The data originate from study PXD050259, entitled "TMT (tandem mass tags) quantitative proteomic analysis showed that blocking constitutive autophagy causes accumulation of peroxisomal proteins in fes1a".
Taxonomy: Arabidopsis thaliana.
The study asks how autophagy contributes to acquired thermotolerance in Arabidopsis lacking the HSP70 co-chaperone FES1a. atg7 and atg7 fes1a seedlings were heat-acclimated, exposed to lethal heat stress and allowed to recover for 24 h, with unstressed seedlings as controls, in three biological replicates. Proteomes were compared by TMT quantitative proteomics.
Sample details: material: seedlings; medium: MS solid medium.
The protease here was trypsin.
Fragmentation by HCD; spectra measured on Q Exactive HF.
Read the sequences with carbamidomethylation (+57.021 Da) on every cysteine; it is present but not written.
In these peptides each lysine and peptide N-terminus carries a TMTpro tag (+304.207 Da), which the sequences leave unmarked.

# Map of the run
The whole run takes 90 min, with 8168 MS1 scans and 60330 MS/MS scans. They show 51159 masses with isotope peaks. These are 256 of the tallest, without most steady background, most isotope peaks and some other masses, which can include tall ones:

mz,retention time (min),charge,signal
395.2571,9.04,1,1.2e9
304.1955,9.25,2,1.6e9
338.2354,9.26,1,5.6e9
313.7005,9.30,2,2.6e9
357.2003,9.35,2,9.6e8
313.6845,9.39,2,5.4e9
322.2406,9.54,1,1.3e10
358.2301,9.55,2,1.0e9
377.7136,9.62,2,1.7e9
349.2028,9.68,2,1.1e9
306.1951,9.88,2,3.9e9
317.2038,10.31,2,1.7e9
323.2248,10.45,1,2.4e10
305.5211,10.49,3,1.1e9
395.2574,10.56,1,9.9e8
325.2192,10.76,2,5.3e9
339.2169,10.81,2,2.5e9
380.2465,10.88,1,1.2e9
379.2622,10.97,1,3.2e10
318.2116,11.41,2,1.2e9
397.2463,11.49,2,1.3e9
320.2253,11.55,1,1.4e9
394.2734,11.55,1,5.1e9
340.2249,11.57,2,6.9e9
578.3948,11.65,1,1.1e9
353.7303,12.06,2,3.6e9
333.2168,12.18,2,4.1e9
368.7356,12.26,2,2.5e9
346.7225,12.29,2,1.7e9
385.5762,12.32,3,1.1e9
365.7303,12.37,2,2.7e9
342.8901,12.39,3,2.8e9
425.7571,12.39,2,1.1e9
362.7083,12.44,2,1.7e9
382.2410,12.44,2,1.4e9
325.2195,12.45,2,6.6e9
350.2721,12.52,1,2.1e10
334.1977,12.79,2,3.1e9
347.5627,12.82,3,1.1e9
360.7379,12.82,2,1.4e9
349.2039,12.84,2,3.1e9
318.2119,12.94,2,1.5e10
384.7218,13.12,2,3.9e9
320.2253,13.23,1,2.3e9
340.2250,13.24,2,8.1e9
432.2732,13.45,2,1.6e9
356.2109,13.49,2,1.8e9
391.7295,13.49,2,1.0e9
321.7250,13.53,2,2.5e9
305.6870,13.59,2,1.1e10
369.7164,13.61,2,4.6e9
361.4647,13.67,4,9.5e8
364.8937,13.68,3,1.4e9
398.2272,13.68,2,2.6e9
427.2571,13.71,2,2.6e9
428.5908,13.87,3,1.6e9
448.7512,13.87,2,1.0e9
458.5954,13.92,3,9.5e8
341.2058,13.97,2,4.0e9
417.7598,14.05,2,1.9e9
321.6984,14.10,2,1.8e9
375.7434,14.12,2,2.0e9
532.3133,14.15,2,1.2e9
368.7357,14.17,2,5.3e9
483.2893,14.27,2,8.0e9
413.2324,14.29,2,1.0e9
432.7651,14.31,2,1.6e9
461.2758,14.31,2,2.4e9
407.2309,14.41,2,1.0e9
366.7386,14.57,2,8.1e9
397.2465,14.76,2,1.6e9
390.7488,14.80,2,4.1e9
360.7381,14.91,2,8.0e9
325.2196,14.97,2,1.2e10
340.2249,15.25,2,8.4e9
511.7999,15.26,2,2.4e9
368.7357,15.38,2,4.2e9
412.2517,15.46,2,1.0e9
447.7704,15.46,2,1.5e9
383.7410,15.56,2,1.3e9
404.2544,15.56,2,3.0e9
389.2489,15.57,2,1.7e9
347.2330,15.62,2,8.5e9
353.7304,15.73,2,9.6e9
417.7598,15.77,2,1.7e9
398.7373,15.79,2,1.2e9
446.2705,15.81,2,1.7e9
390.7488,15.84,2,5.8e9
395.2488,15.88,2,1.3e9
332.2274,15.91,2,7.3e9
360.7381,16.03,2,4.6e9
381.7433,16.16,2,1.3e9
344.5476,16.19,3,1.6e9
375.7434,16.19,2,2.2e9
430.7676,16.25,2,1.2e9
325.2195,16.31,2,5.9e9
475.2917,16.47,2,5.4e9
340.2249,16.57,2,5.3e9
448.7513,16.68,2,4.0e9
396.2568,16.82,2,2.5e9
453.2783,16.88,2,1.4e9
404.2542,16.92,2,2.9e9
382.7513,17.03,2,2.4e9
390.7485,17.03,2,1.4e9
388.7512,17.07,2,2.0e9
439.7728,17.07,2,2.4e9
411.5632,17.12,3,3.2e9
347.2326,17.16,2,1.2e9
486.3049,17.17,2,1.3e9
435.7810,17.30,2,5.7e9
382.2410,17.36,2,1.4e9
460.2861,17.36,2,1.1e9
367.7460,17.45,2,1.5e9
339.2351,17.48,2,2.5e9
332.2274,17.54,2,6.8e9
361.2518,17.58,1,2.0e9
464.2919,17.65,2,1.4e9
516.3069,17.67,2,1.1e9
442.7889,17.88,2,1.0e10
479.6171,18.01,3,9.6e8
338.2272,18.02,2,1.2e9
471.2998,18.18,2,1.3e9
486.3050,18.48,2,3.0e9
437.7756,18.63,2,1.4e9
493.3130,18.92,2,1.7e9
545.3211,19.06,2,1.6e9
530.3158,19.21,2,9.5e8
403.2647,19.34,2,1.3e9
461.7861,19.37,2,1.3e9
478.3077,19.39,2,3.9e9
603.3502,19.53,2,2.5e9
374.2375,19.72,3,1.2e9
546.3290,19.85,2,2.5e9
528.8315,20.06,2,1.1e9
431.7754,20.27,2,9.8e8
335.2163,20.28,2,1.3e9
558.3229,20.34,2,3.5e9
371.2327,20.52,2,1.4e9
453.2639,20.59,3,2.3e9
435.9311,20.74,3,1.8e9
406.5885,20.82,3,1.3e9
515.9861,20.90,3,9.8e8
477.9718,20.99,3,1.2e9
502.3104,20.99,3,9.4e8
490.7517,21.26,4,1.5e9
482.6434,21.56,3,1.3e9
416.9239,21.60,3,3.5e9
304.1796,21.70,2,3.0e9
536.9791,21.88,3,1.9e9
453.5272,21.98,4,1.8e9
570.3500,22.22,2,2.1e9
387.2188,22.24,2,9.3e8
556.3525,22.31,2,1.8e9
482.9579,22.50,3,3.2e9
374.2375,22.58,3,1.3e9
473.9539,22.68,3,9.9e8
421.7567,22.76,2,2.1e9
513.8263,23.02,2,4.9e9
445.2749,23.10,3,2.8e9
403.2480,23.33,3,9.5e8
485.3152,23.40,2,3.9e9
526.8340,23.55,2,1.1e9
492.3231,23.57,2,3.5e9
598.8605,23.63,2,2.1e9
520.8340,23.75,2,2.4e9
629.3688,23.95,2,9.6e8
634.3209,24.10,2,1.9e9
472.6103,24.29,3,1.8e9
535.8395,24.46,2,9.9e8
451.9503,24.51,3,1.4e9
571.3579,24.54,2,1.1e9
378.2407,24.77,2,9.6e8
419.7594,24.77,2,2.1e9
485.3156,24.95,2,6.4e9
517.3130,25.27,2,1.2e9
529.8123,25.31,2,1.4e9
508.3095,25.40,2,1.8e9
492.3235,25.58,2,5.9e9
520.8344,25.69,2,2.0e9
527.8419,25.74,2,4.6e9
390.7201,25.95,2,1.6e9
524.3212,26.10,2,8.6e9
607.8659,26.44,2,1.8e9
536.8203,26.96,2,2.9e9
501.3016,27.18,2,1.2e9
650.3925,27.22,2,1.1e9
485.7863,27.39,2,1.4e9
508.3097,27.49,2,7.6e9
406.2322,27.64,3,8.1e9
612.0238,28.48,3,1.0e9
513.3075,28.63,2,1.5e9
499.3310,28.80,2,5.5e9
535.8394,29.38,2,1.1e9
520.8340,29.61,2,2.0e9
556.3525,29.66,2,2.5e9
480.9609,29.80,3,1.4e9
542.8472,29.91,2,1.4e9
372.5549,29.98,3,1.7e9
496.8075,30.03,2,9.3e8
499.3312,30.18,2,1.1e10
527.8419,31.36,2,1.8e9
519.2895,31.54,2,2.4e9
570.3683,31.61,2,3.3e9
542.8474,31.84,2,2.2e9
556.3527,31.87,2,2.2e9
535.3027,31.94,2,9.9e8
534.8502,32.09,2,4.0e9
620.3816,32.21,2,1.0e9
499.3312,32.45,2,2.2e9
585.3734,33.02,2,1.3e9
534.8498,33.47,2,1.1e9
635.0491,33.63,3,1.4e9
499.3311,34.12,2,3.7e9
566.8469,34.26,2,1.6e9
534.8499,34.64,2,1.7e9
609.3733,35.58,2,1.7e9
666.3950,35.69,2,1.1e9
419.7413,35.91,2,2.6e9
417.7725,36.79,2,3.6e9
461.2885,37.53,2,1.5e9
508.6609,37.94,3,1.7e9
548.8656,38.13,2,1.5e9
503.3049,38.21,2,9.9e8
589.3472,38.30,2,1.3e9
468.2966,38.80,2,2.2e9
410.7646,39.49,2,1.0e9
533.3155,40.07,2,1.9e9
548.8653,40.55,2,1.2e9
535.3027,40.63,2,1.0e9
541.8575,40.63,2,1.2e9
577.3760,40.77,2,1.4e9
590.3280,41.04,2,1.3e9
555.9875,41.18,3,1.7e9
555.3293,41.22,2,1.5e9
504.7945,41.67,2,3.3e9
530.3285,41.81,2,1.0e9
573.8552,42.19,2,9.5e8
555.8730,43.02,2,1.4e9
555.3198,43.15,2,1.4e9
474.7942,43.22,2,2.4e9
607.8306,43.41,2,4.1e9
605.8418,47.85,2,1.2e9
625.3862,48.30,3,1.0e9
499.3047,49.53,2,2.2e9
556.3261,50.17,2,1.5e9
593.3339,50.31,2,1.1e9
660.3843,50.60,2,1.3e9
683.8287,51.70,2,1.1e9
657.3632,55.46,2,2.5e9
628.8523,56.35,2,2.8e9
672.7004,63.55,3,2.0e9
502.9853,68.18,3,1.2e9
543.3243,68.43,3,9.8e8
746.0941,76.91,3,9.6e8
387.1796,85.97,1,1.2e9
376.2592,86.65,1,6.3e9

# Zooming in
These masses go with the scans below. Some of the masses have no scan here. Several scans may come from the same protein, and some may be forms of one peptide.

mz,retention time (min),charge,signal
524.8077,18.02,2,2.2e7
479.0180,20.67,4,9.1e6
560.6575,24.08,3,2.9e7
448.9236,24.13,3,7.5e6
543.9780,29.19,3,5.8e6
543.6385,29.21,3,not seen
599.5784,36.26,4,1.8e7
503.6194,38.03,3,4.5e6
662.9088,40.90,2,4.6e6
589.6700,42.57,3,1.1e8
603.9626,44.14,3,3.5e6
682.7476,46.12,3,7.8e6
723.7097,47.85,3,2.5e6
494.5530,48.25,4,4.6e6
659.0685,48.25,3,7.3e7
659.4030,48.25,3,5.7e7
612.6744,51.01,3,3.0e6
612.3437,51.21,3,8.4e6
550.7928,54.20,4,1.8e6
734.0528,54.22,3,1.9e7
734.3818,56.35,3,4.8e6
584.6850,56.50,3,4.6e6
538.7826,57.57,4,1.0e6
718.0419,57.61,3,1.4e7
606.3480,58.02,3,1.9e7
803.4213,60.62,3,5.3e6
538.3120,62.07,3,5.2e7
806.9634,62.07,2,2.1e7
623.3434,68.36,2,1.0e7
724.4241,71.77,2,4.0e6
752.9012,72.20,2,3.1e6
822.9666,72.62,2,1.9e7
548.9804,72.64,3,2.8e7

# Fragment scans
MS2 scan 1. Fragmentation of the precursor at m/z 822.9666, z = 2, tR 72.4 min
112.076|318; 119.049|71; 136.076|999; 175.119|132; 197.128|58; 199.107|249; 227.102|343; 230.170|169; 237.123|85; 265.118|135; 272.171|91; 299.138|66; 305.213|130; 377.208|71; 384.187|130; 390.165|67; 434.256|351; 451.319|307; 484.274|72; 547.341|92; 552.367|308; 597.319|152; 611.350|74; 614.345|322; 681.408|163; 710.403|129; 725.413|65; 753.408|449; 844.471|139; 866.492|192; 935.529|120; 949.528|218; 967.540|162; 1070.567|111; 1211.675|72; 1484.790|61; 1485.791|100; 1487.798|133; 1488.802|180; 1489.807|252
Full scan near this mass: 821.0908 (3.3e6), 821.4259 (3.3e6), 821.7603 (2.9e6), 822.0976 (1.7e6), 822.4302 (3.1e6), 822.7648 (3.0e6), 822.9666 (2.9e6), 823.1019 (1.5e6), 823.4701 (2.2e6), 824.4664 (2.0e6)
Assignments:
* 175.12 = y1 +R
* 611.35 = y5
* 935.53 = y8 +PNL
* 1211.68 = y10 +LY
* 434.26 = b1 +E
* 547.34 = b2 +L
* 710.40 = b3 +Y
* 384.19 = y3-NH3
* 136.08 = imm Y
* 305.21 = whole tag
Top hit: ELYPNLPLPER (0.99)

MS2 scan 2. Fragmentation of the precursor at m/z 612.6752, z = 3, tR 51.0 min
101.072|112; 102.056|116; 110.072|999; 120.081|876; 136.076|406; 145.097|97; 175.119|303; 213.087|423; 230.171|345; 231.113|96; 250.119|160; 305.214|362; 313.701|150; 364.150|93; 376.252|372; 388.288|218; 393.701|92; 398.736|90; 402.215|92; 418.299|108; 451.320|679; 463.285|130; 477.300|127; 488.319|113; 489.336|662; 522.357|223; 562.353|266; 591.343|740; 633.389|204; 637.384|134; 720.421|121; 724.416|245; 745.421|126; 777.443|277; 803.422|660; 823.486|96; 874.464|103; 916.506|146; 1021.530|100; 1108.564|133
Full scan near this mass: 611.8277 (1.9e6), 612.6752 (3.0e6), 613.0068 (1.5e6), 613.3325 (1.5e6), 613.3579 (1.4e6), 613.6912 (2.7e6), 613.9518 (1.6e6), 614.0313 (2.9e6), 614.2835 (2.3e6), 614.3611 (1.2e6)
Assignments:
* 175.12 = y1 +R
* 488.32 = y4 +TLV
* 745.42 = y6 +QE
* 874.46 = y7 +E
* 1021.53 = y8 +F
* 1108.56 = y9 +S
* 376.25 = b1 +A
* 489.34 = b2 +L
* 313.70 = b3++ +H
* 398.74 = b5-H2O++
* 364.15 = int. SFE
* 101.07 = imm Q
* 102.06 = imm E
* 110.07 = imm H
* 120.08 = imm F
* 305.21 = whole tag
Top hit: ALHTSFEQETLVR as its M+1 isotope (0.99)

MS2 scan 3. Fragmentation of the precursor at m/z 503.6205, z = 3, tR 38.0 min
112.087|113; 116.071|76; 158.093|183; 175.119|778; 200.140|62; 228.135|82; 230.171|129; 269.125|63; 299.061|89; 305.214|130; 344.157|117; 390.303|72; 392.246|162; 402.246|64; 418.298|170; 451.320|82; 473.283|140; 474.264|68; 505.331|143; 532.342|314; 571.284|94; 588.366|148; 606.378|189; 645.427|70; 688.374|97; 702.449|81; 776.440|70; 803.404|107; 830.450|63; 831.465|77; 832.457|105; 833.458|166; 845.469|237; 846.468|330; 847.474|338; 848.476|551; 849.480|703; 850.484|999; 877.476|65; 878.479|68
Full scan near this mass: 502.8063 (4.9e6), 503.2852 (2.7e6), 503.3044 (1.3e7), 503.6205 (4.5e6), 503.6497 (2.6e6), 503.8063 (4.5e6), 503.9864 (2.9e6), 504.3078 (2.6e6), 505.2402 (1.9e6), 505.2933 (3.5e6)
Assignments:
* 175.12 = y1 +R
* 402.25 = y3 +VQ
* 473.28 = y4 +A
* 688.37 = y6 +SQ
* 803.40 = y7 +D
* 392.25 = b1 +S
* 505.33 = b2 +L
* 606.38 = b3 +T
* 158.09 = y1-NH3
* 588.37 = b3-H2O
* 112.09 = imm R-NH3
* 305.21 = whole tag
Top hit: SLTVDSQAVQR as its M+1 isotope (0.99)

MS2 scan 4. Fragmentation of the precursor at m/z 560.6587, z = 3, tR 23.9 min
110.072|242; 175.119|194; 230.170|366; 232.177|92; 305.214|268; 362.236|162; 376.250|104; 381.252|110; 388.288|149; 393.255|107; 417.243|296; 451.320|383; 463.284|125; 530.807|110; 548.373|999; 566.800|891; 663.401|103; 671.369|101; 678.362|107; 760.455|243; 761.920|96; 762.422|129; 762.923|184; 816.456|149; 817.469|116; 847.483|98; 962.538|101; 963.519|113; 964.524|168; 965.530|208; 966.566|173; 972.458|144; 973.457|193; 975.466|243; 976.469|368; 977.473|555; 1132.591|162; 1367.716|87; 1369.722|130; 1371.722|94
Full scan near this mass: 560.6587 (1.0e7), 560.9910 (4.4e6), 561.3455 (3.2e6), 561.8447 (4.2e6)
Assignments:
* 451.32 = y1 +K
* 548.37 = y2 +P
* 663.40 = y3 +D
* 847.48 = y5 +PS
* 376.25 = b1 +A
* 463.28 = b2 +S
* 417.24 = b5++ +VRD
* 1132.59 = b8 +PSD
* 566.80 = b8++
* 816.46 = b5-NH3
* 305.21 = whole tag
Top hit: ASVRDPSDPK (0.99)

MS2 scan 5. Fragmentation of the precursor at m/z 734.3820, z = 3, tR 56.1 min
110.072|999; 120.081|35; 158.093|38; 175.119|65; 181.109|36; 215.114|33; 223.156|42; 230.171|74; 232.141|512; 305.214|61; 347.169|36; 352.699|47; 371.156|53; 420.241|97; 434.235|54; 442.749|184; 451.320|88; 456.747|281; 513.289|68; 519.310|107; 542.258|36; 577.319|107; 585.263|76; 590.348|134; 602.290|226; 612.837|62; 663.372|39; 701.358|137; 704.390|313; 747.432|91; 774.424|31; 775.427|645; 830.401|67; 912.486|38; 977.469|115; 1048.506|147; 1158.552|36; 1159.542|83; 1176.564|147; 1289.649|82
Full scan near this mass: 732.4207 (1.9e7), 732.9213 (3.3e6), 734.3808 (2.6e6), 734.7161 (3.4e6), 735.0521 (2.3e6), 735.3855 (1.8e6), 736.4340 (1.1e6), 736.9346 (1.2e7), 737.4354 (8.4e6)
Assignments:
* 175.12 = y1 +R
* 232.14 = y2 +G
* 347.17 = y3 +N[+0.9840]
* 602.29 = y6 +PSA
* 701.36 = y7 +V
* 830.40 = y8 +E
* 977.47 = y9 +F
* 1048.51 = y10 +A
* 1176.56 = y11 +Q
* 1289.65 = y12 +I
* 420.24 = b1 +D
* 519.31 = b2 +V
* 590.35 = b3 +A
* 704.39 = b4 +N
* 775.43 = b5 +A
* 912.49 = b6 +H
* 456.75 = b6++
* 513.29 = b7++ +I
* 577.32 = b8++ +Q
* 612.84 = b9++ +A
* 158.09 = y1-NH3
* 215.11 = y2-NH3
* 585.26 = y6-NH3
* 1158.55 = y11-H2O
* 1159.54 = y11-NH3
* 747.43 = a5
* 371.16 = int. PSAN[+0.9840]
* 110.07 = imm H
* 120.08 = imm F
* 305.21 = whole tag
Top hit: DVANAHIQAFEVPSAN[+0.9840]GR (0.99)

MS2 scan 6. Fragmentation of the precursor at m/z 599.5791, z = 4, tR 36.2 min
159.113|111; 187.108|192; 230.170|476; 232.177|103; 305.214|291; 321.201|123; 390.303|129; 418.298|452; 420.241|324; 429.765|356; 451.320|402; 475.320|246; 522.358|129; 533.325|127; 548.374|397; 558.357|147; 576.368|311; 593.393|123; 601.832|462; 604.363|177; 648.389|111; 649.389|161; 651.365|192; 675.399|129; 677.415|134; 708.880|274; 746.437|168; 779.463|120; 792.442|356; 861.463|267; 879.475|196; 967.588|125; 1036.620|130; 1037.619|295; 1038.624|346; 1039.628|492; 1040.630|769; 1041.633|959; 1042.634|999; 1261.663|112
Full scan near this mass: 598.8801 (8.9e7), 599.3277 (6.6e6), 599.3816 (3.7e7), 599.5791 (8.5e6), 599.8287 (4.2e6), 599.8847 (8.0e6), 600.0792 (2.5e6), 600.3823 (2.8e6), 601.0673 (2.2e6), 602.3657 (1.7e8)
Assignments:
* 451.32 = y1 +K
* 429.77 = y4++ +HNR
* 601.83 = y8++
* 651.37 = y9++ +V
* 708.88 = y10++ +D
* 418.30 = b1 +L
* 475.32 = b2 +G
* 576.37 = b3 +T
* 677.42 = b4 +T
* 792.44 = b5 +D
* 879.48 = b6 +S
* 558.36 = b3-H2O
* 861.46 = b6-H2O
* 390.30 = a1
* 548.37 = a3
* 305.21 = whole tag
Top hit: LGTTDSVDVGTADHNRK as its M+1 isotope (0.99)

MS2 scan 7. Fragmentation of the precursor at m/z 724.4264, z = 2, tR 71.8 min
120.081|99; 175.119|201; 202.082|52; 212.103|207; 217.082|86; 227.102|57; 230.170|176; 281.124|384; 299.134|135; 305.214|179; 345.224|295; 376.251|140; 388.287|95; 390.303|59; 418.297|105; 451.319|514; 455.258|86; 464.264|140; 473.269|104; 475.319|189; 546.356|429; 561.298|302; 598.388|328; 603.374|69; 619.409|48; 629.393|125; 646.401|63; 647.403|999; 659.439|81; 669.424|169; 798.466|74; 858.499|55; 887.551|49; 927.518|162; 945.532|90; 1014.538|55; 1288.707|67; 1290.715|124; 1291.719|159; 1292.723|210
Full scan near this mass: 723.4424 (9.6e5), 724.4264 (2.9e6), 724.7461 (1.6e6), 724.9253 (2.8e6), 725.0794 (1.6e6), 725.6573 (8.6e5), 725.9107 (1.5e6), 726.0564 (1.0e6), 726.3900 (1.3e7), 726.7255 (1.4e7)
Assignments:
* 175.12 = y1 +R
* 345.22 = y3 +VA
* 561.30 = y5 +TD
* 418.30 = b1 +L
* 546.36 = b2 +Q
* 659.44 = b3 +L
* 887.55 = b5 +LD
* 390.30 = a1
* 305.21 = whole tag
Top hit: LQLLDTDVAR (0.99)

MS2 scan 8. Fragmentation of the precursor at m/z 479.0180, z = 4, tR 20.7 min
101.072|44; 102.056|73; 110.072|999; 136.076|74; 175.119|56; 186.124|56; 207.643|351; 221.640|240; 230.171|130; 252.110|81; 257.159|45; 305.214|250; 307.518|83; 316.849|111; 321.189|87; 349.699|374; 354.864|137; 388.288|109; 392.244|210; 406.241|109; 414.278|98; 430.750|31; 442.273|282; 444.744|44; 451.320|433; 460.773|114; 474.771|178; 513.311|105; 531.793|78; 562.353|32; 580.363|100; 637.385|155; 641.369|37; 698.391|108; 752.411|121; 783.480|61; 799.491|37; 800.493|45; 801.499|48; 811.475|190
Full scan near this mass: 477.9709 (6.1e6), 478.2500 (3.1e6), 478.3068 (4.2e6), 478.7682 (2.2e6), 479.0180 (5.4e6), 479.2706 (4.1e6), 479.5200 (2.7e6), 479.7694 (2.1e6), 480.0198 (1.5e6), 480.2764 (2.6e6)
Assignments:
* 451.32 = y1 +K
* 580.36 = y2 +E
* 637.39 = y3 +G
* 752.41 = y4 +D
* 442.27 = b1 +H
* 221.64 = b1++
* 513.31 = b2 +A
* 257.16 = b2++
* 641.37 = b3 +Q
* 321.19 = b3++
* 698.39 = b4 +G
* 349.70 = b4++
* 811.48 = b5 +I
* 406.24 = b5++
* 474.77 = b6++ +H
* 316.85 = b6+++
* 531.79 = b7++ +N
* 354.86 = b7+++
* 562.35 = y2-H2O
* 414.28 = a1
* 783.48 = a5
* 252.11 = int. HN
* 101.07 = imm Q
* 102.06 = imm E
* 110.07 = imm H
* 305.21 = whole tag
Top hit: HAQGIHNVDGEK (0.99)

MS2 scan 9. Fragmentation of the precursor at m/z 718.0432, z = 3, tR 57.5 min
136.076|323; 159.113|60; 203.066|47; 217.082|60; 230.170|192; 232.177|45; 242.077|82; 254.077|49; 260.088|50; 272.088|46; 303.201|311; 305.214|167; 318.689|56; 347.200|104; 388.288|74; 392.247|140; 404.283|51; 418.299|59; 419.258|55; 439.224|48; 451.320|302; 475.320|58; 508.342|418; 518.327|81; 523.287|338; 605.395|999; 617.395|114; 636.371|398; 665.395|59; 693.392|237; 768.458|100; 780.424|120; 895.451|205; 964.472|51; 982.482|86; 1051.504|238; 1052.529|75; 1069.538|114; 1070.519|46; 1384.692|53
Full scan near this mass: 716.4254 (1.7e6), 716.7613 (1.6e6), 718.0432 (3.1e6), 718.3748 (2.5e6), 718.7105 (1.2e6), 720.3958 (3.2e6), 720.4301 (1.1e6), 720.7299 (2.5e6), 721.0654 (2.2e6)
Assignments:
* 451.32 = y1 +K
* 508.34 = y2 +G
* 605.40 = y3 +P
* 303.20 = y3++
* 768.46 = y4 +Y
* 392.25 = b1 +S
* 523.29 = b2 +M
* 636.37 = b3 +L
* 693.39 = b4 +G
* 780.42 = b5 +S
* 895.45 = b6 +D
* 982.48 = b7 +S
* 964.47 = b7-H2O
* 1051.50 = b8-H2O
* 665.40 = a4
* 203.07 = int. SD
* 217.08 = int. TD
* 242.08 = int. GSD-H2O
* 260.09 = int. GSD
* 136.08 = imm Y
* 305.21 = whole tag
Top hit: SMLGSDSSVTDYPGK (0.99)

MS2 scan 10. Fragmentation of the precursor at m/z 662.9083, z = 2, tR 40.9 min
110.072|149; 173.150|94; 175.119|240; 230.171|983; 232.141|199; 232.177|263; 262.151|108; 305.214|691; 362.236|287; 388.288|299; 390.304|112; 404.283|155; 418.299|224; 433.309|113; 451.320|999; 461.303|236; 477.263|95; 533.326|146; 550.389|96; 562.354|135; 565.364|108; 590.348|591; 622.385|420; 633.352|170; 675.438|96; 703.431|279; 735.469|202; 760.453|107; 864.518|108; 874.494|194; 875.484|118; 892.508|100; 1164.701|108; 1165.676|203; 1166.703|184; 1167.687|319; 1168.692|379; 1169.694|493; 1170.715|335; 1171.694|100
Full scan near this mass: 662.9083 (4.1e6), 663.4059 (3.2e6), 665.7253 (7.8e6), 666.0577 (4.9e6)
Assignments:
* 451.32 = y1 +K
* 565.36 = y2 +N
* 622.39 = y3 +G
* 735.47 = y4 +I
* 864.52 = y5 +E
* 362.24 = b1 +G
* 461.30 = b2 +V
* 590.35 = b3 +E
* 703.43 = b4 +I
* 760.45 = b5 +G
* 874.49 = b6 +N
* 433.31 = a2
* 562.35 = a3
* 675.44 = a4
* 305.21 = whole tag
Top hit: GVEIGNK (0.99)

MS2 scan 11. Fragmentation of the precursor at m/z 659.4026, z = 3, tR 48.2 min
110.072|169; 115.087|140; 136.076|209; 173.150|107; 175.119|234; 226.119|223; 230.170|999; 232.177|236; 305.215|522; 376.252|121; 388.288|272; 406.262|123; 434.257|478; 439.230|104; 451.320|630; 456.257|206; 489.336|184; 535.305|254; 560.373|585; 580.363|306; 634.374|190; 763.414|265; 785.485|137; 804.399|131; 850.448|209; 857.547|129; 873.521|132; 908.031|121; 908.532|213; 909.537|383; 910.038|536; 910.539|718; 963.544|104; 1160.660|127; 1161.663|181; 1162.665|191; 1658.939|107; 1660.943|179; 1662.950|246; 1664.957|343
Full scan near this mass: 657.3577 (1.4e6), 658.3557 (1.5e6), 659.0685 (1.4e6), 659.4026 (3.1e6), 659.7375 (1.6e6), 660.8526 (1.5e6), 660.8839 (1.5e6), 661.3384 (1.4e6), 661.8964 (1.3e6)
Assignments:
* 451.32 = y1 +K
* 580.36 = y2 +E
* 434.26 = b1 +E
* 535.31 = b2 +T
* 634.37 = b3 +V
* 763.41 = b4 +E
* 850.45 = b5 +S
* 406.26 = a1
* 305.22 = whole tag
Top hit: ETVESLKEK as its M+1 isotope (0.99)

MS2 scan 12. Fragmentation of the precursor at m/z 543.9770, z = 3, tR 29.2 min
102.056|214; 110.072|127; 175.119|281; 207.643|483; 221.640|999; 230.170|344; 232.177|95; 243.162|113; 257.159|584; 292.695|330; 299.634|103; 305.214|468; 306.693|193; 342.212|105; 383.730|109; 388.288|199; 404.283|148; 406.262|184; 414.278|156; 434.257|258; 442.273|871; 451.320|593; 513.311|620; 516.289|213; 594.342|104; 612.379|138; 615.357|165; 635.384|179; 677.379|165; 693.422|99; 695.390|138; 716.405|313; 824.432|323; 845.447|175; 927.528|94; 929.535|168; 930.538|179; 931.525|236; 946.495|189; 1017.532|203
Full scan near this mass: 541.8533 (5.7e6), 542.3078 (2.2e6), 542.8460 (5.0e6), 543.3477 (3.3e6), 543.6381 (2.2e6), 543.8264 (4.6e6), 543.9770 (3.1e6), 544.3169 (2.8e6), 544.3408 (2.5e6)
Assignments:
* 175.12 = y1 +R
* 516.29 = y4 +NNL
* 615.36 = y5 +V
* 716.41 = y6 +T
* 845.45 = y7 +E
* 946.50 = y8 +T
* 1017.53 = y9 +A
* 442.27 = b1 +H
* 221.64 = b1++
* 513.31 = b2 +A
* 257.16 = b2++
* 612.38 = b3 +V
* 306.69 = b3++
* 342.21 = b4++ +A
* 383.73 = b5-H2O++
* 414.28 = a1
* 102.06 = imm E
* 110.07 = imm H
* 305.21 = whole tag
Top hit: HAVATETVNNLR as its M+1 isotope (0.99)

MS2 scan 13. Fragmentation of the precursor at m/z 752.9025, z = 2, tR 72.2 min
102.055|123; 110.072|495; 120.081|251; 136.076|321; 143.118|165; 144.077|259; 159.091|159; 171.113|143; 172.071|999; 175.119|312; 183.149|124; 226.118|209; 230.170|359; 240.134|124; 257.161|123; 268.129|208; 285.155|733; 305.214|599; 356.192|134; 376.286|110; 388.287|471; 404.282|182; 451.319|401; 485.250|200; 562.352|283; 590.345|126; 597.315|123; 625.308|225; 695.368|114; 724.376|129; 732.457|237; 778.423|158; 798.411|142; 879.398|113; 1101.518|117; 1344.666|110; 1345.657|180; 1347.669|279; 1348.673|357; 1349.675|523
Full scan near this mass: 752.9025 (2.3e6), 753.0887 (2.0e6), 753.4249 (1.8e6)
Assignments:
* 175.12 = y1 +R
* 485.25 = y3 +YF
* 798.41 = y6 +ALE
* 1101.52 = y9 +SSE
* 404.28 = b1 +V
* 778.42 = b5
* 376.29 = a1
* 102.06 = imm E
* 120.08 = imm F
* 136.08 = imm Y
* 305.21 = whole tag
Top hit: VSSEALEYFR (0.99)

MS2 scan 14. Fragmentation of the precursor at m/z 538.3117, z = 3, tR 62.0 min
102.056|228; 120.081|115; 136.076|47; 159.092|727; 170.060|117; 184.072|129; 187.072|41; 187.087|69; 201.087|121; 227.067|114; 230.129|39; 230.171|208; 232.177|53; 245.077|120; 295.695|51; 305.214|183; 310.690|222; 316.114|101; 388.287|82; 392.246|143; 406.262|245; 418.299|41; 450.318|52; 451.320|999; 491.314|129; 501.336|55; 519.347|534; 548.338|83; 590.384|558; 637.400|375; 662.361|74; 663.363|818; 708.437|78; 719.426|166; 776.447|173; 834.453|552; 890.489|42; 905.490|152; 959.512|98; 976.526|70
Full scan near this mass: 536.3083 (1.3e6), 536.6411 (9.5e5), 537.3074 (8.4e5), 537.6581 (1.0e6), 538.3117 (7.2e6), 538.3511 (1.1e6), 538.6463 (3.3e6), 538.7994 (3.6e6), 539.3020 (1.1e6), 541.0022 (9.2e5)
Assignments:
* 451.32 = y1 +K
* 637.40 = y2 +W
* 708.44 = y3 +A
* 406.26 = b1 +T
* 519.35 = b2 +L
* 590.38 = b3 +A
* 719.43 = b4 +E
* 834.45 = b5 +D
* 905.49 = b6 +A
* 976.53 = b7 +A
* 310.69 = y2-NH3++
* 501.34 = b2-H2O
* 187.07 = int. DA
* 201.09 = int. AE
* 227.07 = int. ED-H2O
* 245.08 = int. ED
* 316.11 = int. AED
* 102.06 = imm E
* 159.09 = imm W
* 305.21 = whole tag
Top hit: TLAEDAAWK (0.99)

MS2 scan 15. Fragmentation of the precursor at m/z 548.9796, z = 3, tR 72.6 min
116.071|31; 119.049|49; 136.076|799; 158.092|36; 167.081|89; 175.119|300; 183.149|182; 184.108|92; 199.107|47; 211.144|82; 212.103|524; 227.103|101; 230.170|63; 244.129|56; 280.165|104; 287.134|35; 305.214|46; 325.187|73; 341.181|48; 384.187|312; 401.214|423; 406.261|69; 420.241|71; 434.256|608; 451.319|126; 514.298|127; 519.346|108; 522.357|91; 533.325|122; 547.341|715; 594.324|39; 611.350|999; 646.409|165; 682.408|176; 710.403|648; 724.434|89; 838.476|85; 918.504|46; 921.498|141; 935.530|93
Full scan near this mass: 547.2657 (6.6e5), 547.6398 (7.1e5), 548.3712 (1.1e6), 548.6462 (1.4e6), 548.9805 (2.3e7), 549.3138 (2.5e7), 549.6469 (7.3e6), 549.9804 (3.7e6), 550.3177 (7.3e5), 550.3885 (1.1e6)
The same neutral mass as scan 1, at another charge and at about the same time. The peaks in common include scan 1's b1, b2, b3, y1, y5 and y8.
Assignments:
* 175.12 = y1 +R
* 401.21 = y3 +PE
* 514.30 = y4 +L
* 611.35 = y5 +P
* 724.43 = y6 +L
* 838.48 = y7 +N
* 935.53 = y8 +P
* 434.26 = b1 +E
* 547.34 = b2 +L
* 710.40 = b3 +Y
* 921.50 = b5 +PN
* 158.09 = y1-NH3
* 287.13 = y2-NH3
* 384.19 = y3-NH3
* 594.32 = y5-NH3
* 918.50 = y8-NH3
* 406.26 = a1
* 519.35 = a2
* 682.41 = a3
* 183.15 = int. LP-CO
* 184.11 = int. PN-CO
* 199.11 = int. PE-CO
* 211.14 = int. LP
* 212.10 = int. PN
* 227.10 = int. PE
* 325.19 = int. PNL
* 136.08 = imm Y
* 305.21 = whole tag
Top hit: ELYPNLPLPER (0.99)

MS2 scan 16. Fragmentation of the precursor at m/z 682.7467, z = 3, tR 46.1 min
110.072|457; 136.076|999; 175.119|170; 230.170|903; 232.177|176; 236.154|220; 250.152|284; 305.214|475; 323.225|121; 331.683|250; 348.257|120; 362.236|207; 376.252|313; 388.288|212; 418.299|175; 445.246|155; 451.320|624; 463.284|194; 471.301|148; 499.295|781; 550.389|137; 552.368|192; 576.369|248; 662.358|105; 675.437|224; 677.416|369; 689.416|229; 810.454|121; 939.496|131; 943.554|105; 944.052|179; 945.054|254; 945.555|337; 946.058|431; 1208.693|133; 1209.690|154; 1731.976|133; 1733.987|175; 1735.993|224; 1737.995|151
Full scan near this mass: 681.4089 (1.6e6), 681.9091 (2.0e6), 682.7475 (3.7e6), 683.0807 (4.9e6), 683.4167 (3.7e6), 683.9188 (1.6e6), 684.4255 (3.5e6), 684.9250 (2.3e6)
Assignments:
* 451.32 = y1 +K
* 552.37 = y2 +T
* 810.45 = y4 +EE
* 939.50 = y5 +E
* 376.25 = b1 +A
* 463.28 = b2 +S
* 576.37 = b3 +L
* 675.44 = b4 +V
* 348.26 = a1
* 305.21 = whole tag
Top hit: ASLVKEEETK (0.99)

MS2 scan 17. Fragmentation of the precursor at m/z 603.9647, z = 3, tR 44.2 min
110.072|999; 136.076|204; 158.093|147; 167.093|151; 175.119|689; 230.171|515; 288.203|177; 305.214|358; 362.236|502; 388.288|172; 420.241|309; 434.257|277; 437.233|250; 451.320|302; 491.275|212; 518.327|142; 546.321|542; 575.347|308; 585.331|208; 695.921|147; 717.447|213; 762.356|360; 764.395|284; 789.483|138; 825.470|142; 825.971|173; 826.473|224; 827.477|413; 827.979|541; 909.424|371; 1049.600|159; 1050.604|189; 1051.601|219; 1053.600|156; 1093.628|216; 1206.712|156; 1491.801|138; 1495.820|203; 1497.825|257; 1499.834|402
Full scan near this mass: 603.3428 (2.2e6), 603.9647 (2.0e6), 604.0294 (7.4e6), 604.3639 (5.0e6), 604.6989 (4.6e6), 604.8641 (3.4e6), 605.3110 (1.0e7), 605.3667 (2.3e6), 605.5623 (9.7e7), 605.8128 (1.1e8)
Assignments:
* 175.12 = y1 +R
* 288.20 = y2 +L
* 762.36 = y6
* 909.42 = y7 +F
* 434.26 = b1 +E
* 764.40 = b4 +ICG
* 158.09 = y1-NH3
* 110.07 = imm H
* 305.21 = whole tag
Top hit: EICGHFANCELR (0.99)

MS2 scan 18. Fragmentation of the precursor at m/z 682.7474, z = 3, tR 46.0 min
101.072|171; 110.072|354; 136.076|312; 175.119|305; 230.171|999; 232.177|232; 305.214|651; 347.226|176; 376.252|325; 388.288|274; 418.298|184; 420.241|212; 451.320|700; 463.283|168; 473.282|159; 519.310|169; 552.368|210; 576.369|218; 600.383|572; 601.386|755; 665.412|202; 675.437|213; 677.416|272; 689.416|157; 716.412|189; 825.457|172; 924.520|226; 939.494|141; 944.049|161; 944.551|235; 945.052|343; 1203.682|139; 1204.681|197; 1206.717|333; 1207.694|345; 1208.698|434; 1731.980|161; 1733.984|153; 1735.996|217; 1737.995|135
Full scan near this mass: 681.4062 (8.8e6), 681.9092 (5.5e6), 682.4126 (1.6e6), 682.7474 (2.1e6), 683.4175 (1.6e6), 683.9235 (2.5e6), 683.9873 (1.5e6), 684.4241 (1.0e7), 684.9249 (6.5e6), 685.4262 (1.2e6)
The same precursor as scan 16 and at about the same time. The peaks in common include scan 16's b1, b2, b3, b4, y1, y2 and y5.
Assignments:
* 451.32 = y1 +K
* 552.37 = y2 +T
* 939.49 = y5 +EEE
* 376.25 = b1 +A
* 463.28 = b2 +S
* 576.37 = b3 +L
* 675.44 = b4 +V
* 305.21 = whole tag
Top hit: ASLVKEEETK (0.99)

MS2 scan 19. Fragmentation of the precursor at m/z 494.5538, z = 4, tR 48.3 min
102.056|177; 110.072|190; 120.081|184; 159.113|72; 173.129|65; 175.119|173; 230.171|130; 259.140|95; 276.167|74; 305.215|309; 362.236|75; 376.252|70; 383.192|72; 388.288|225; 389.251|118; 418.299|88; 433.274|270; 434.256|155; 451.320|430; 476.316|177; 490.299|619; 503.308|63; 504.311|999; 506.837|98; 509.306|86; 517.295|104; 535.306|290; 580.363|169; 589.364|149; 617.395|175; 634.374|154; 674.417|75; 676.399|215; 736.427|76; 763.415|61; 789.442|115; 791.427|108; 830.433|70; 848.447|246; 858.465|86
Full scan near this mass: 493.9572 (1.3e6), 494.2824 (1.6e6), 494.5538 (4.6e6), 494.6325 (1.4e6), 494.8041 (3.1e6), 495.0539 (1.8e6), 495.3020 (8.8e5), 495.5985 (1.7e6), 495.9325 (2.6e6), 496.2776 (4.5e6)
Assignments:
* 451.32 = y1 +K
* 580.36 = y2 +E
* 506.84 = y3++ +K
* 434.26 = b1 +E
* 535.31 = b2 +T
* 634.37 = b3 +V
* 763.42 = b4 +E
* 517.30 = b2-H2O
* 490.30 = p-NH3++++
* 102.06 = imm E
* 305.22 = whole tag
Top hit: ETVESLKEK (0.99)

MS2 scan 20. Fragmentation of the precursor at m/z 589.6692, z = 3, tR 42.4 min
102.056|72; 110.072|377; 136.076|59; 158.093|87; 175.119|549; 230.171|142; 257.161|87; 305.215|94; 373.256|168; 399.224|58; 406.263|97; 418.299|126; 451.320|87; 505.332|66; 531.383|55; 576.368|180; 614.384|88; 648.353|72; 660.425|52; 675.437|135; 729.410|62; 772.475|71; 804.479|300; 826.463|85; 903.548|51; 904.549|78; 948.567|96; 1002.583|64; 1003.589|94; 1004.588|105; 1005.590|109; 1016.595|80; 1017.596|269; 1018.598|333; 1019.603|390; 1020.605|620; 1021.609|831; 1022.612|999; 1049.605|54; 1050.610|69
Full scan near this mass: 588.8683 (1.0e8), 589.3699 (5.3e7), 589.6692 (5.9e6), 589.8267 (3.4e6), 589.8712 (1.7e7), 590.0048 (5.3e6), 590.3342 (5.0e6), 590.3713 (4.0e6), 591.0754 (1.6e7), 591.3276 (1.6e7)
Assignments:
* 451.32 = y1 +K
* 614.38 = y2 +Y
* 729.41 = y3 +D
* 826.46 = y4 +P
* 418.30 = b1 +I
* 531.38 = b2 +I
* 660.43 = b3 +E
* 804.48 = b5 +SG
* 102.06 = imm E
* 110.07 = imm H
* 136.08 = imm Y
* 305.22 = whole tag
Top hit: IIESGHPDYK (0.99)
Another precursor seems to contribute: TVAVEVVR/2 at m/z 588.87, with y1 175.12, y3 373.26, b2 505.33, b3 576.37, b4 675.44, b6 903.55

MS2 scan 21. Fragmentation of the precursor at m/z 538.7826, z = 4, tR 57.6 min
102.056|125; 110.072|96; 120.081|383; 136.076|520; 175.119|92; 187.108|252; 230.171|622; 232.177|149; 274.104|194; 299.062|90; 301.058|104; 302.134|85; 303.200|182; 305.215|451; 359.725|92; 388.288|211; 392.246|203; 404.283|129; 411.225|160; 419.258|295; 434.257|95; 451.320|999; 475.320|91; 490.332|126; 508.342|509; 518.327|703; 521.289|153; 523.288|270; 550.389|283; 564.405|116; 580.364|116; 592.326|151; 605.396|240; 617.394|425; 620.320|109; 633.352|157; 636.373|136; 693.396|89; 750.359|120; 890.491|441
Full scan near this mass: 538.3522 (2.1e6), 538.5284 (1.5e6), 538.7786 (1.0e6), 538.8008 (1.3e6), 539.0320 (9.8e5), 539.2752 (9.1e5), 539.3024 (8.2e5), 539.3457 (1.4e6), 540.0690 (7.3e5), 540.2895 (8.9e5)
The same neutral mass as scan 9, at another charge and at about the same time. The peaks in common include that scan's b1, b2, b3, b4, y1, y2, y3 and y3++.
Assignments:
* 451.32 = y1 +K
* 508.34 = y2 +G
* 605.40 = y3 +P
* 303.20 = y3++
* 392.25 = b1 +S
* 523.29 = b2 +M
* 636.37 = b3 +L
* 693.40 = b4 +G
* 490.33 = y2-H2O
* 750.36 = y12-NH3++
* 136.08 = imm Y
* 305.22 = whole tag
Top hit: SMLGSDSSVTDYPGK (0.99)

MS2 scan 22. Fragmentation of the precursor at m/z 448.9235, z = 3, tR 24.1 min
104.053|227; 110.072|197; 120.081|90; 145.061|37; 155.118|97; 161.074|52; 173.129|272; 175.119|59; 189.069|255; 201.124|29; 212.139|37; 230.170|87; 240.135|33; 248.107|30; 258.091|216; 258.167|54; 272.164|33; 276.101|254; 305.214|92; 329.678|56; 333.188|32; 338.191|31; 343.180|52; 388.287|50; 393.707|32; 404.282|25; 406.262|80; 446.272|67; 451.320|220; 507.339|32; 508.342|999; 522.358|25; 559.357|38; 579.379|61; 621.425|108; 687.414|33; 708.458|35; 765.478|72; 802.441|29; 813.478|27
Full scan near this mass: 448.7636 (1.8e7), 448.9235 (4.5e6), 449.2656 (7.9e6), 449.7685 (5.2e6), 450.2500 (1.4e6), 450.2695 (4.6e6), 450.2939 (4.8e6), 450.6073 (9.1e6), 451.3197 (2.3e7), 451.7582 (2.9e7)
Assignments:
* 175.12 = y1 +R
* 333.19 = y3 +SA
* 446.27 = y4 +L
* 559.36 = y5 +I
* 687.41 = y6 +Q
* 802.44 = y7 +D
* 406.26 = b1 +T
* 272.16 = b2++ +H
* 329.68 = b3++ +D
* 393.71 = b4++ +Q
* 110.07 = imm H
* 305.21 = whole tag
Top hit: THDQILSAR (0.99)

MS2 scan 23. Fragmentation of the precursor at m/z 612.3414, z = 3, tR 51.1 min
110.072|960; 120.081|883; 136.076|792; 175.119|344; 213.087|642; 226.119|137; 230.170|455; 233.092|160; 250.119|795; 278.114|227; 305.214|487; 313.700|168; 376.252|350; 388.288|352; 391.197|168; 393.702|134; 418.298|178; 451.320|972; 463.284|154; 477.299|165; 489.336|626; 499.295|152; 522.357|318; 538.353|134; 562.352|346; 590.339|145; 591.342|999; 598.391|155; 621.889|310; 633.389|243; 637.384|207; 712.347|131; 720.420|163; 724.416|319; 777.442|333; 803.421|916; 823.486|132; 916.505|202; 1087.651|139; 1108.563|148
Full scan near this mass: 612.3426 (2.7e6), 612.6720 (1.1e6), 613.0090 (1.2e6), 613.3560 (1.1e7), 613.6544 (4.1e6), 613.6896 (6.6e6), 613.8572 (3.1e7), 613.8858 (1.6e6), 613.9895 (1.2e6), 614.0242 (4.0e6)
Assignments:
* 175.12 = y1 +R
* 1108.56 = y9
* 376.25 = b1 +A
* 489.34 = b2 +L
* 313.70 = b3++ +H
* 110.07 = imm H
* 120.08 = imm F
* 305.21 = whole tag
Top hit: ALHTSFEQETLVR (0.90)

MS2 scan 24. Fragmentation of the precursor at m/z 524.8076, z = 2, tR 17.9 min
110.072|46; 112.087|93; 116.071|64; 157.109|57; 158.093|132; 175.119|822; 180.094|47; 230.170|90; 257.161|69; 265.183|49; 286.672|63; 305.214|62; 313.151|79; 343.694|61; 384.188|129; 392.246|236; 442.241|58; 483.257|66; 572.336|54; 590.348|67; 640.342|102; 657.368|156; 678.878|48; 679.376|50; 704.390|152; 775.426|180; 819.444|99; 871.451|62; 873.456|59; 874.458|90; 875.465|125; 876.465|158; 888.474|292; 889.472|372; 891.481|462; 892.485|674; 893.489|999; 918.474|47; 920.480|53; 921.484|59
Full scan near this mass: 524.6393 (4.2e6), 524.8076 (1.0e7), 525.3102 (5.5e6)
Assignments:
* 175.12 = y1 +R
* 657.37 = y6
* 392.25 = b1 +S
* 590.35 = b3 +PT
* 704.39 = b4 +N
* 775.43 = b5 +A
* 157.11 = y1-H2O
* 158.09 = y1-NH3
* 257.16 = y2-NH3
* 442.24 = y4-NH3
* 640.34 = y6-NH3
* 572.34 = b3-H2O
* 313.15 = int. PTN
* 384.19 = int. PTNA
* 483.26 = int. PTNAV
* 112.09 = imm R-NH3
* 305.21 = whole tag
Top hit: SPTNAVR (0.99)

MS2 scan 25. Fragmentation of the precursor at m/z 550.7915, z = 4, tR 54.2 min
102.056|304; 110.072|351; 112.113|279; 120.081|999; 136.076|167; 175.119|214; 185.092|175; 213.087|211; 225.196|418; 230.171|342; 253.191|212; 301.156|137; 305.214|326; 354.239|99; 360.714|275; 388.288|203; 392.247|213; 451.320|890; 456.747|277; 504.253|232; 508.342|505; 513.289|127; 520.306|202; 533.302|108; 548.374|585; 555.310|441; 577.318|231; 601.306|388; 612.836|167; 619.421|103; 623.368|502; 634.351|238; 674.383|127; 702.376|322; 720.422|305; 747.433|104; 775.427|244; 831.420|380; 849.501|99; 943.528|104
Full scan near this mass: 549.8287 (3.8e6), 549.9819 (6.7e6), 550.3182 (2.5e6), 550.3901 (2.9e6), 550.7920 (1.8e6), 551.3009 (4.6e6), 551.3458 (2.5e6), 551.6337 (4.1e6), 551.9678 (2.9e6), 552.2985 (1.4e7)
Relative to scan 5, the neutral mass is about 0.99 Da lighter. Shared peaks include scan 5's b5, b6++, b7++, b8++, b9++ and y1. Moved by the same mass: scan 5's y6 to 601.31.
Assignments:
* 175.12 = y1 +R
* 504.25 = y5
* 601.31 = y6 +P
* 301.16 = y6++
* 775.43 = b5
* 456.75 = b6++ +H
* 513.29 = b7++ +I
* 577.32 = b8++ +Q
* 612.84 = b9++ +A
* 392.25 = a1
* 747.43 = a5
* 102.06 = imm E
* 110.07 = imm H
* 120.08 = imm F
* 305.21 = whole tag
Top hit: DVANAHIQAFEVPSANGR (0.90)

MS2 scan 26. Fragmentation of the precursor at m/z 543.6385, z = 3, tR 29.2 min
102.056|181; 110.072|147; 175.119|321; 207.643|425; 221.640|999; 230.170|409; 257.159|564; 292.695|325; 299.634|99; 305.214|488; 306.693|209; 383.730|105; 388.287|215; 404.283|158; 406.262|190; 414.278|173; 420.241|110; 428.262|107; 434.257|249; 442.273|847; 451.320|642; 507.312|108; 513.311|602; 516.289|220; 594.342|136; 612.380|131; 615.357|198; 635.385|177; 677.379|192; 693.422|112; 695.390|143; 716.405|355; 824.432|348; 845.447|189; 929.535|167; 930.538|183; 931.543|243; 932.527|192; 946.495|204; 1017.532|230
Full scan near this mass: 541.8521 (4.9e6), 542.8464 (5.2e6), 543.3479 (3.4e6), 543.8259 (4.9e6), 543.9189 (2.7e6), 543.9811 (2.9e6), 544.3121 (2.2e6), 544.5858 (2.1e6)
Assignments:
* 175.12 = y1 +R
* 516.29 = y4 +NNL
* 615.36 = y5 +V
* 716.41 = y6 +T
* 845.45 = y7 +E
* 946.50 = y8 +T
* 1017.53 = y9 +A
* 442.27 = b1 +H
* 221.64 = b1++
* 513.31 = b2 +A
* 257.16 = b2++
* 612.38 = b3 +V
* 306.69 = b3++
* 383.73 = b5-H2O++
* 414.28 = a1
* 102.06 = imm E
* 110.07 = imm H
* 305.21 = whole tag
Top hit: HAVATETVNNLR (0.99)

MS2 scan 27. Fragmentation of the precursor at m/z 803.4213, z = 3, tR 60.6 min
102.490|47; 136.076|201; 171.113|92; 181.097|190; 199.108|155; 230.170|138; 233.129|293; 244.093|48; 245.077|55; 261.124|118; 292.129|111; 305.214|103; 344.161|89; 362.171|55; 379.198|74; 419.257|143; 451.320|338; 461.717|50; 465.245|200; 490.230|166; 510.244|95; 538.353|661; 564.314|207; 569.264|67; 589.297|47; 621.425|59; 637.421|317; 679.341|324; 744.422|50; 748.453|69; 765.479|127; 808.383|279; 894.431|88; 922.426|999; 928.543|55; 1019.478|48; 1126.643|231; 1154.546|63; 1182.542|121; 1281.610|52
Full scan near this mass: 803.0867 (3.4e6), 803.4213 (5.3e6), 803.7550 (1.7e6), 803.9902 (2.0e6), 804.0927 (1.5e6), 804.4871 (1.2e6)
Assignments:
* 451.32 = y1 +K
* 538.35 = y2 +S
* 637.42 = y3 +V
* 765.48 = y4 +Q
* 928.54 = y5 +Y
* 1126.64 = y7 +PT
* 465.25 = b1 +C
* 564.31 = b2 +V
* 679.34 = b3 +D
* 808.38 = b4 +E
* 922.43 = b5 +N
* 1019.48 = b6 +P
* 1182.54 = b7 +Y
* 1281.61 = b8 +V
* 748.45 = y4-NH3
* 894.43 = a5
* 1154.55 = a7
* 171.11 = int. PT-CO
* 181.10 = int. PT-H2O
* 199.11 = int. PT
* 233.13 = int. PY-CO
* 244.09 = int. EN
* 245.08 = int. DE
* 261.12 = int. PY
* 292.13 = int. YQ
* 344.16 = int. PTY-H2O
* 362.17 = int. PTY
* 490.23 = int. PTYQ
* 589.30 = int. PTYQV
* 136.08 = imm Y
* 305.21 = whole tag
Top hit: CVDENPYVPTYQVSK as its M+1 isotope (0.99)

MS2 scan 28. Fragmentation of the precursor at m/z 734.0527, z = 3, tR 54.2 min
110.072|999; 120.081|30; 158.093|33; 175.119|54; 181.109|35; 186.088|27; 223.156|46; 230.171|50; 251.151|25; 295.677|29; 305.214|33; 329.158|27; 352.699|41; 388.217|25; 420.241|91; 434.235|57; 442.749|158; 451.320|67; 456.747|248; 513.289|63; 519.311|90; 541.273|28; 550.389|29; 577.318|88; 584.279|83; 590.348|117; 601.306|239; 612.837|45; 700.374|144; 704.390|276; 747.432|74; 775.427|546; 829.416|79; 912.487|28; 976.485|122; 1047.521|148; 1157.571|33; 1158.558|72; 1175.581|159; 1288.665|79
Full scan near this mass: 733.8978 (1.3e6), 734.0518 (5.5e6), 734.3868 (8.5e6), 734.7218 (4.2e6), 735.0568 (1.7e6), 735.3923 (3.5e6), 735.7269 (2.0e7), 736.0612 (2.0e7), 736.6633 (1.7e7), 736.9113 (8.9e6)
The same neutral mass as scan 25, at another charge and at about the same time. Recurring here: scan 25's b5, b6++, b7++, b8++, b9++, y1 and y6.
Assignments:
* 175.12 = y1 +R
* 601.31 = y6
* 700.37 = y7 +V
* 829.42 = y8 +E
* 976.49 = y9 +F
* 1047.52 = y10 +A
* 1175.58 = y11 +Q
* 1288.67 = y12 +I
* 420.24 = b1 +D
* 519.31 = b2 +V
* 590.35 = b3 +A
* 704.39 = b4 +N
* 775.43 = b5 +A
* 912.49 = b6 +H
* 456.75 = b6++
* 513.29 = b7++ +I
* 577.32 = b8++ +Q
* 612.84 = b9++ +A
* 158.09 = y1-NH3
* 329.16 = y3-NH3
* 584.28 = y6-NH3
* 1157.57 = y11-H2O
* 1158.56 = y11-NH3
* 747.43 = a5
* 186.09 = int. AN
* 223.16 = int. HI-CO
* 251.15 = int. HI
* 110.07 = imm H
* 120.08 = imm F
* 305.21 = whole tag
Top hit: DVANAHIQAFEVPSANGR (0.99)

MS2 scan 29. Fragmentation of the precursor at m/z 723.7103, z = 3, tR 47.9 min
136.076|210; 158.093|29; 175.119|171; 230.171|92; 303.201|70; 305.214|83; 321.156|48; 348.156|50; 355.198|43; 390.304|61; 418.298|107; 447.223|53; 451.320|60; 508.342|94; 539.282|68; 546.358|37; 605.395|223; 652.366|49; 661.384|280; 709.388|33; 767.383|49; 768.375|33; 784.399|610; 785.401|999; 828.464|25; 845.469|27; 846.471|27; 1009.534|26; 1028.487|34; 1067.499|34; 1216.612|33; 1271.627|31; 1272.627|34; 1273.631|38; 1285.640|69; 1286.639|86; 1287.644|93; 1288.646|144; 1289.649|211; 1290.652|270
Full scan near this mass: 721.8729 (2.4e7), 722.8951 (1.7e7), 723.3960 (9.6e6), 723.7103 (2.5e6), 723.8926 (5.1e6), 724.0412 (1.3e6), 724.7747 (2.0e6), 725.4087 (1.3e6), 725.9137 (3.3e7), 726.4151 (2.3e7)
Assignments:
* 451.32 = y1 +K
* 508.34 = y2 +G
* 605.40 = y3 +P
* 303.20 = y3++
* 539.28 = b2 +SM[+15.9949]
* 652.37 = b3 +L
* 709.39 = b4 +G
* 1067.50 = b8-H2O
* 136.08 = imm Y
* 305.21 = whole tag
Top hit: SM[+15.9949]LGSDSSVTDYPGK as its M+1 isotope (0.99)

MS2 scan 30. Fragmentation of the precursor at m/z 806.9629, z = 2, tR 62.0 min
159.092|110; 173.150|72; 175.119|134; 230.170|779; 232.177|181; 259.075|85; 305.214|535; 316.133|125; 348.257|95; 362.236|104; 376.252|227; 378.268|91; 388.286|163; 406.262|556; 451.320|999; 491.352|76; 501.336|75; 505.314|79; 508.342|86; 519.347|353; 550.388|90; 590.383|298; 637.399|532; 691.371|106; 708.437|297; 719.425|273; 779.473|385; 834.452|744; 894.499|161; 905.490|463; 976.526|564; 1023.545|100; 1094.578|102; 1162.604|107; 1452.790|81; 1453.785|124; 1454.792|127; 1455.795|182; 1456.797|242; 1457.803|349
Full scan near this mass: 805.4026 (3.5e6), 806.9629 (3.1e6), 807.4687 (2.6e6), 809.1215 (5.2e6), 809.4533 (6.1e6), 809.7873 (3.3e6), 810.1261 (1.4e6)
Same neutral mass as scan 14, in a different charge state and at about the same time. The peaks in common include that scan's b3, b4, b5, b6, b7, y1, y2 and y3.
Assignments:
* 451.32 = y1 +K
* 637.40 = y2 +W
* 708.44 = y3 +A
* 779.47 = y4 +A
* 894.50 = y5 +D
* 1023.55 = y6 +E
* 1094.58 = y7 +A
* 406.26 = b1 +T
* 519.35 = b2 +L
* 590.38 = b3 +A
* 719.43 = b4 +E
* 834.45 = b5 +D
* 905.49 = b6 +A
* 976.53 = b7 +A
* 1162.60 = b8 +W
* 501.34 = b2-H2O
* 378.27 = a1
* 491.35 = a2
* 159.09 = imm W
* 305.21 = whole tag
Top hit: TLAEDAAWK (0.99)

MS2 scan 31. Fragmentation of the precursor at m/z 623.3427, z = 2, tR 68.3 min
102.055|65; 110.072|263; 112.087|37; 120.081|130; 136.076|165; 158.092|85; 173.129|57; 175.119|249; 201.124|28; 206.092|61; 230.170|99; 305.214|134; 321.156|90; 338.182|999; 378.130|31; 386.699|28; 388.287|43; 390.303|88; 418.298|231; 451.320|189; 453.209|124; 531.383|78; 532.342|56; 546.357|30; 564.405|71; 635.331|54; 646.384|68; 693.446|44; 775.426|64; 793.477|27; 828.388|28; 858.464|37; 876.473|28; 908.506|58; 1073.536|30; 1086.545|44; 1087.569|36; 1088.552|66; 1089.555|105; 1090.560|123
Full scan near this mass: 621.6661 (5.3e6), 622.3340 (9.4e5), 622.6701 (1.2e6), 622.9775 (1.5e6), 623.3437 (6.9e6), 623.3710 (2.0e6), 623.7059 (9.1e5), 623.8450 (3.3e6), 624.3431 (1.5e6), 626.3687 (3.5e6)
Assignments:
* 175.12 = y1 +R
* 338.18 = y2 +Y
* 453.21 = y3 +D
* 828.39 = y6 +IFD
* 418.30 = b1 +I
* 531.38 = b2 +I
* 793.48 = b4 +FD
* 908.51 = b5 +D
* 158.09 = y1-NH3
* 321.16 = y2-NH3
* 390.30 = a1
* 378.13 = int. FDD
* 112.09 = imm R-NH3
* 120.08 = imm F
* 136.08 = imm Y
* 305.21 = whole tag
Top hit: IIFDDYR (0.99)

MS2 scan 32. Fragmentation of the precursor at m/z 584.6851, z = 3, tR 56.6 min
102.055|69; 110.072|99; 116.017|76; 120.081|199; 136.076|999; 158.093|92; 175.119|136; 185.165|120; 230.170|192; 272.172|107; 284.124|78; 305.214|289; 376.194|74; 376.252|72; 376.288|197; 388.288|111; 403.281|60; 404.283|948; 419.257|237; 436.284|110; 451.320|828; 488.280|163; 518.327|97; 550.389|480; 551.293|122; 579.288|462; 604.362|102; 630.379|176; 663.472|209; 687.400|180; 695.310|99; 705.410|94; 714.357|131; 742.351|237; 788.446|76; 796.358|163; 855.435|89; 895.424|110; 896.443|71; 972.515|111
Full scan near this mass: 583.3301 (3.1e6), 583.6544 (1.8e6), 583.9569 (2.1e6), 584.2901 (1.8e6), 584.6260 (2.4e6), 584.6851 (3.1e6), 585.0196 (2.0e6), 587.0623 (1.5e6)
Assignments:
* 451.32 = y1 +K
* 550.39 = y2 +V
* 663.47 = y3 +L
* 404.28 = b1 +V
* 630.38 = b3 +PE
* 687.40 = b4 +G
* 788.45 = b5 +T
* 376.29 = a1
* 284.12 = int. PEG
* 102.06 = imm E
* 305.21 = whole tag
Top hit: VPEGTN[+0.9840]SVLVK (0.90)

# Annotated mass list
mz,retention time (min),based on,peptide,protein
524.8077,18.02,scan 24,SPTNAVR,CYP76C1
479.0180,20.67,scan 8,HAQGIHNVDGEK,At5g64460
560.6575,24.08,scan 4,ASVRDPSDPK,At5g19440 (Q29Q34)
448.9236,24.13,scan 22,THDQILSAR,CYP76C1
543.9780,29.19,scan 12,HAVATETVNNLR as its M+1 isotope,GB1
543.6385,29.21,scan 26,HAVATETVNNLR,GB1
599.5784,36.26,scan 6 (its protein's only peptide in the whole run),LGTTDSVDVGTADHNRK as its M+1 isotope,BGLU21 (rests on one peptide)
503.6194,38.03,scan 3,SLTVDSQAVQR as its M+1 isotope,At1g60070
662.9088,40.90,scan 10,GVEIGNK,STT3B
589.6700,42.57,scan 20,IIESGHPDYK,AER
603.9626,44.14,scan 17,EICGHFANCELR,At5g64460
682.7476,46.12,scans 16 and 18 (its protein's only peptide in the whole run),ASLVKEEETK,CPSF100 (rests on one peptide)
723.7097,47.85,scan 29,SM[+15.9949]LGSDSSVTDYPGK as its M+1 isotope,At5g64460
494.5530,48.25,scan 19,ETVESLKEK,At5g19440 (Q29Q34)
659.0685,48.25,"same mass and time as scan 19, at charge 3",ETVESLKEK,At5g19440 (Q29Q34)
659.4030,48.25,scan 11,ETVESLKEK as its M+1 isotope,At5g19440 (Q29Q34)
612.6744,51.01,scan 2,ALHTSFEQETLVR as its M+1 isotope,At1g60070
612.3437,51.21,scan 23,ALHTSFEQETLVR,At1g60070
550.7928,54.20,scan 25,DVANAHIQAFEVPSANGR,At5g19440 (Q29Q34)
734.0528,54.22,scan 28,DVANAHIQAFEVPSANGR,At5g19440 (Q29Q34)
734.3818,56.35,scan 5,DVANAHIQAFEVPSAN[+0.9840]GR,At5g19440 (Q29Q34)
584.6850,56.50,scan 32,VPEGTN[+0.9840]SVLVK,AER
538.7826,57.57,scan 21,SMLGSDSSVTDYPGK,At5g64460
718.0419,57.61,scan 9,SMLGSDSSVTDYPGK,At5g64460
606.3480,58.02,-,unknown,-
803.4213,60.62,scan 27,CVDENPYVPTYQVSK as its M+1 isotope,At5g19440 (Q29Q34)
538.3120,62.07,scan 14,TLAEDAAWK,At5g19440 (Q29Q34)
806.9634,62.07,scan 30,TLAEDAAWK,At5g19440 (Q29Q34)
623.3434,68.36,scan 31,IIFDDYR,STT3B
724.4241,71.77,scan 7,LQLLDTDVAR,GB1
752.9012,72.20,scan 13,VSSEALEYFR,At1g60070
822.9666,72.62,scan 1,ELYPNLPLPER,At5g19440 (Q29Q34)
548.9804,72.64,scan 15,ELYPNLPLPER,At5g19440 (Q29Q34)

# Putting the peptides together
- Scans 1, 4, 5, 11, 14, 15, 19, 25, 27, 28 and 30: 6 peptides of At5g19440 (At5g19440, Q29Q34). These scans cover residues 36-45, 170-178, 233-250, 269-294 and 313-321 of its 326 residues.
- Scans 2, 3, 13 and 23: 3 peptides of AP-1 complex subunit gamma-2 (At1g60070, Q9ZUI6). These scans cover residues 207-216, 339-349 and 466-478 of its 862 residues.
- Scans 7, 12 and 26: 2 peptides of Guanine nucleotide-binding protein subunit beta (GB1, P49177). These scans cover residues 10-21 and 29-38 of its 377 residues.
- Scans 8, 9, 17, 21 and 29: 3 peptides of Phosphoglycerate mutase-like protein 1 (At5g64460, Q9FGF0). These scans cover residues 23-34, 228-239 and 247-261 of its 282 residues.
- Scans 10 and 31: 2 peptides of Dolichyl-diphosphooligosaccharide--protein glycosyltransferase subunit STT3B (STT3B, Q9FX21). These scans cover residues 537-543 and 699-705 of its 735 residues.
- Scans 20 and 32: 2 peptides of NADPH-dependent oxidoreductase 2-alkenal reductase (AER, Q39172). These scans cover residues 34-44 and 86-95 of its 345 residues.
- Scans 22 and 24: 2 peptides of Cytochrome P450 76C1 (CYP76C1, O64636). These scans cover residues 97-112 of its 512 residues.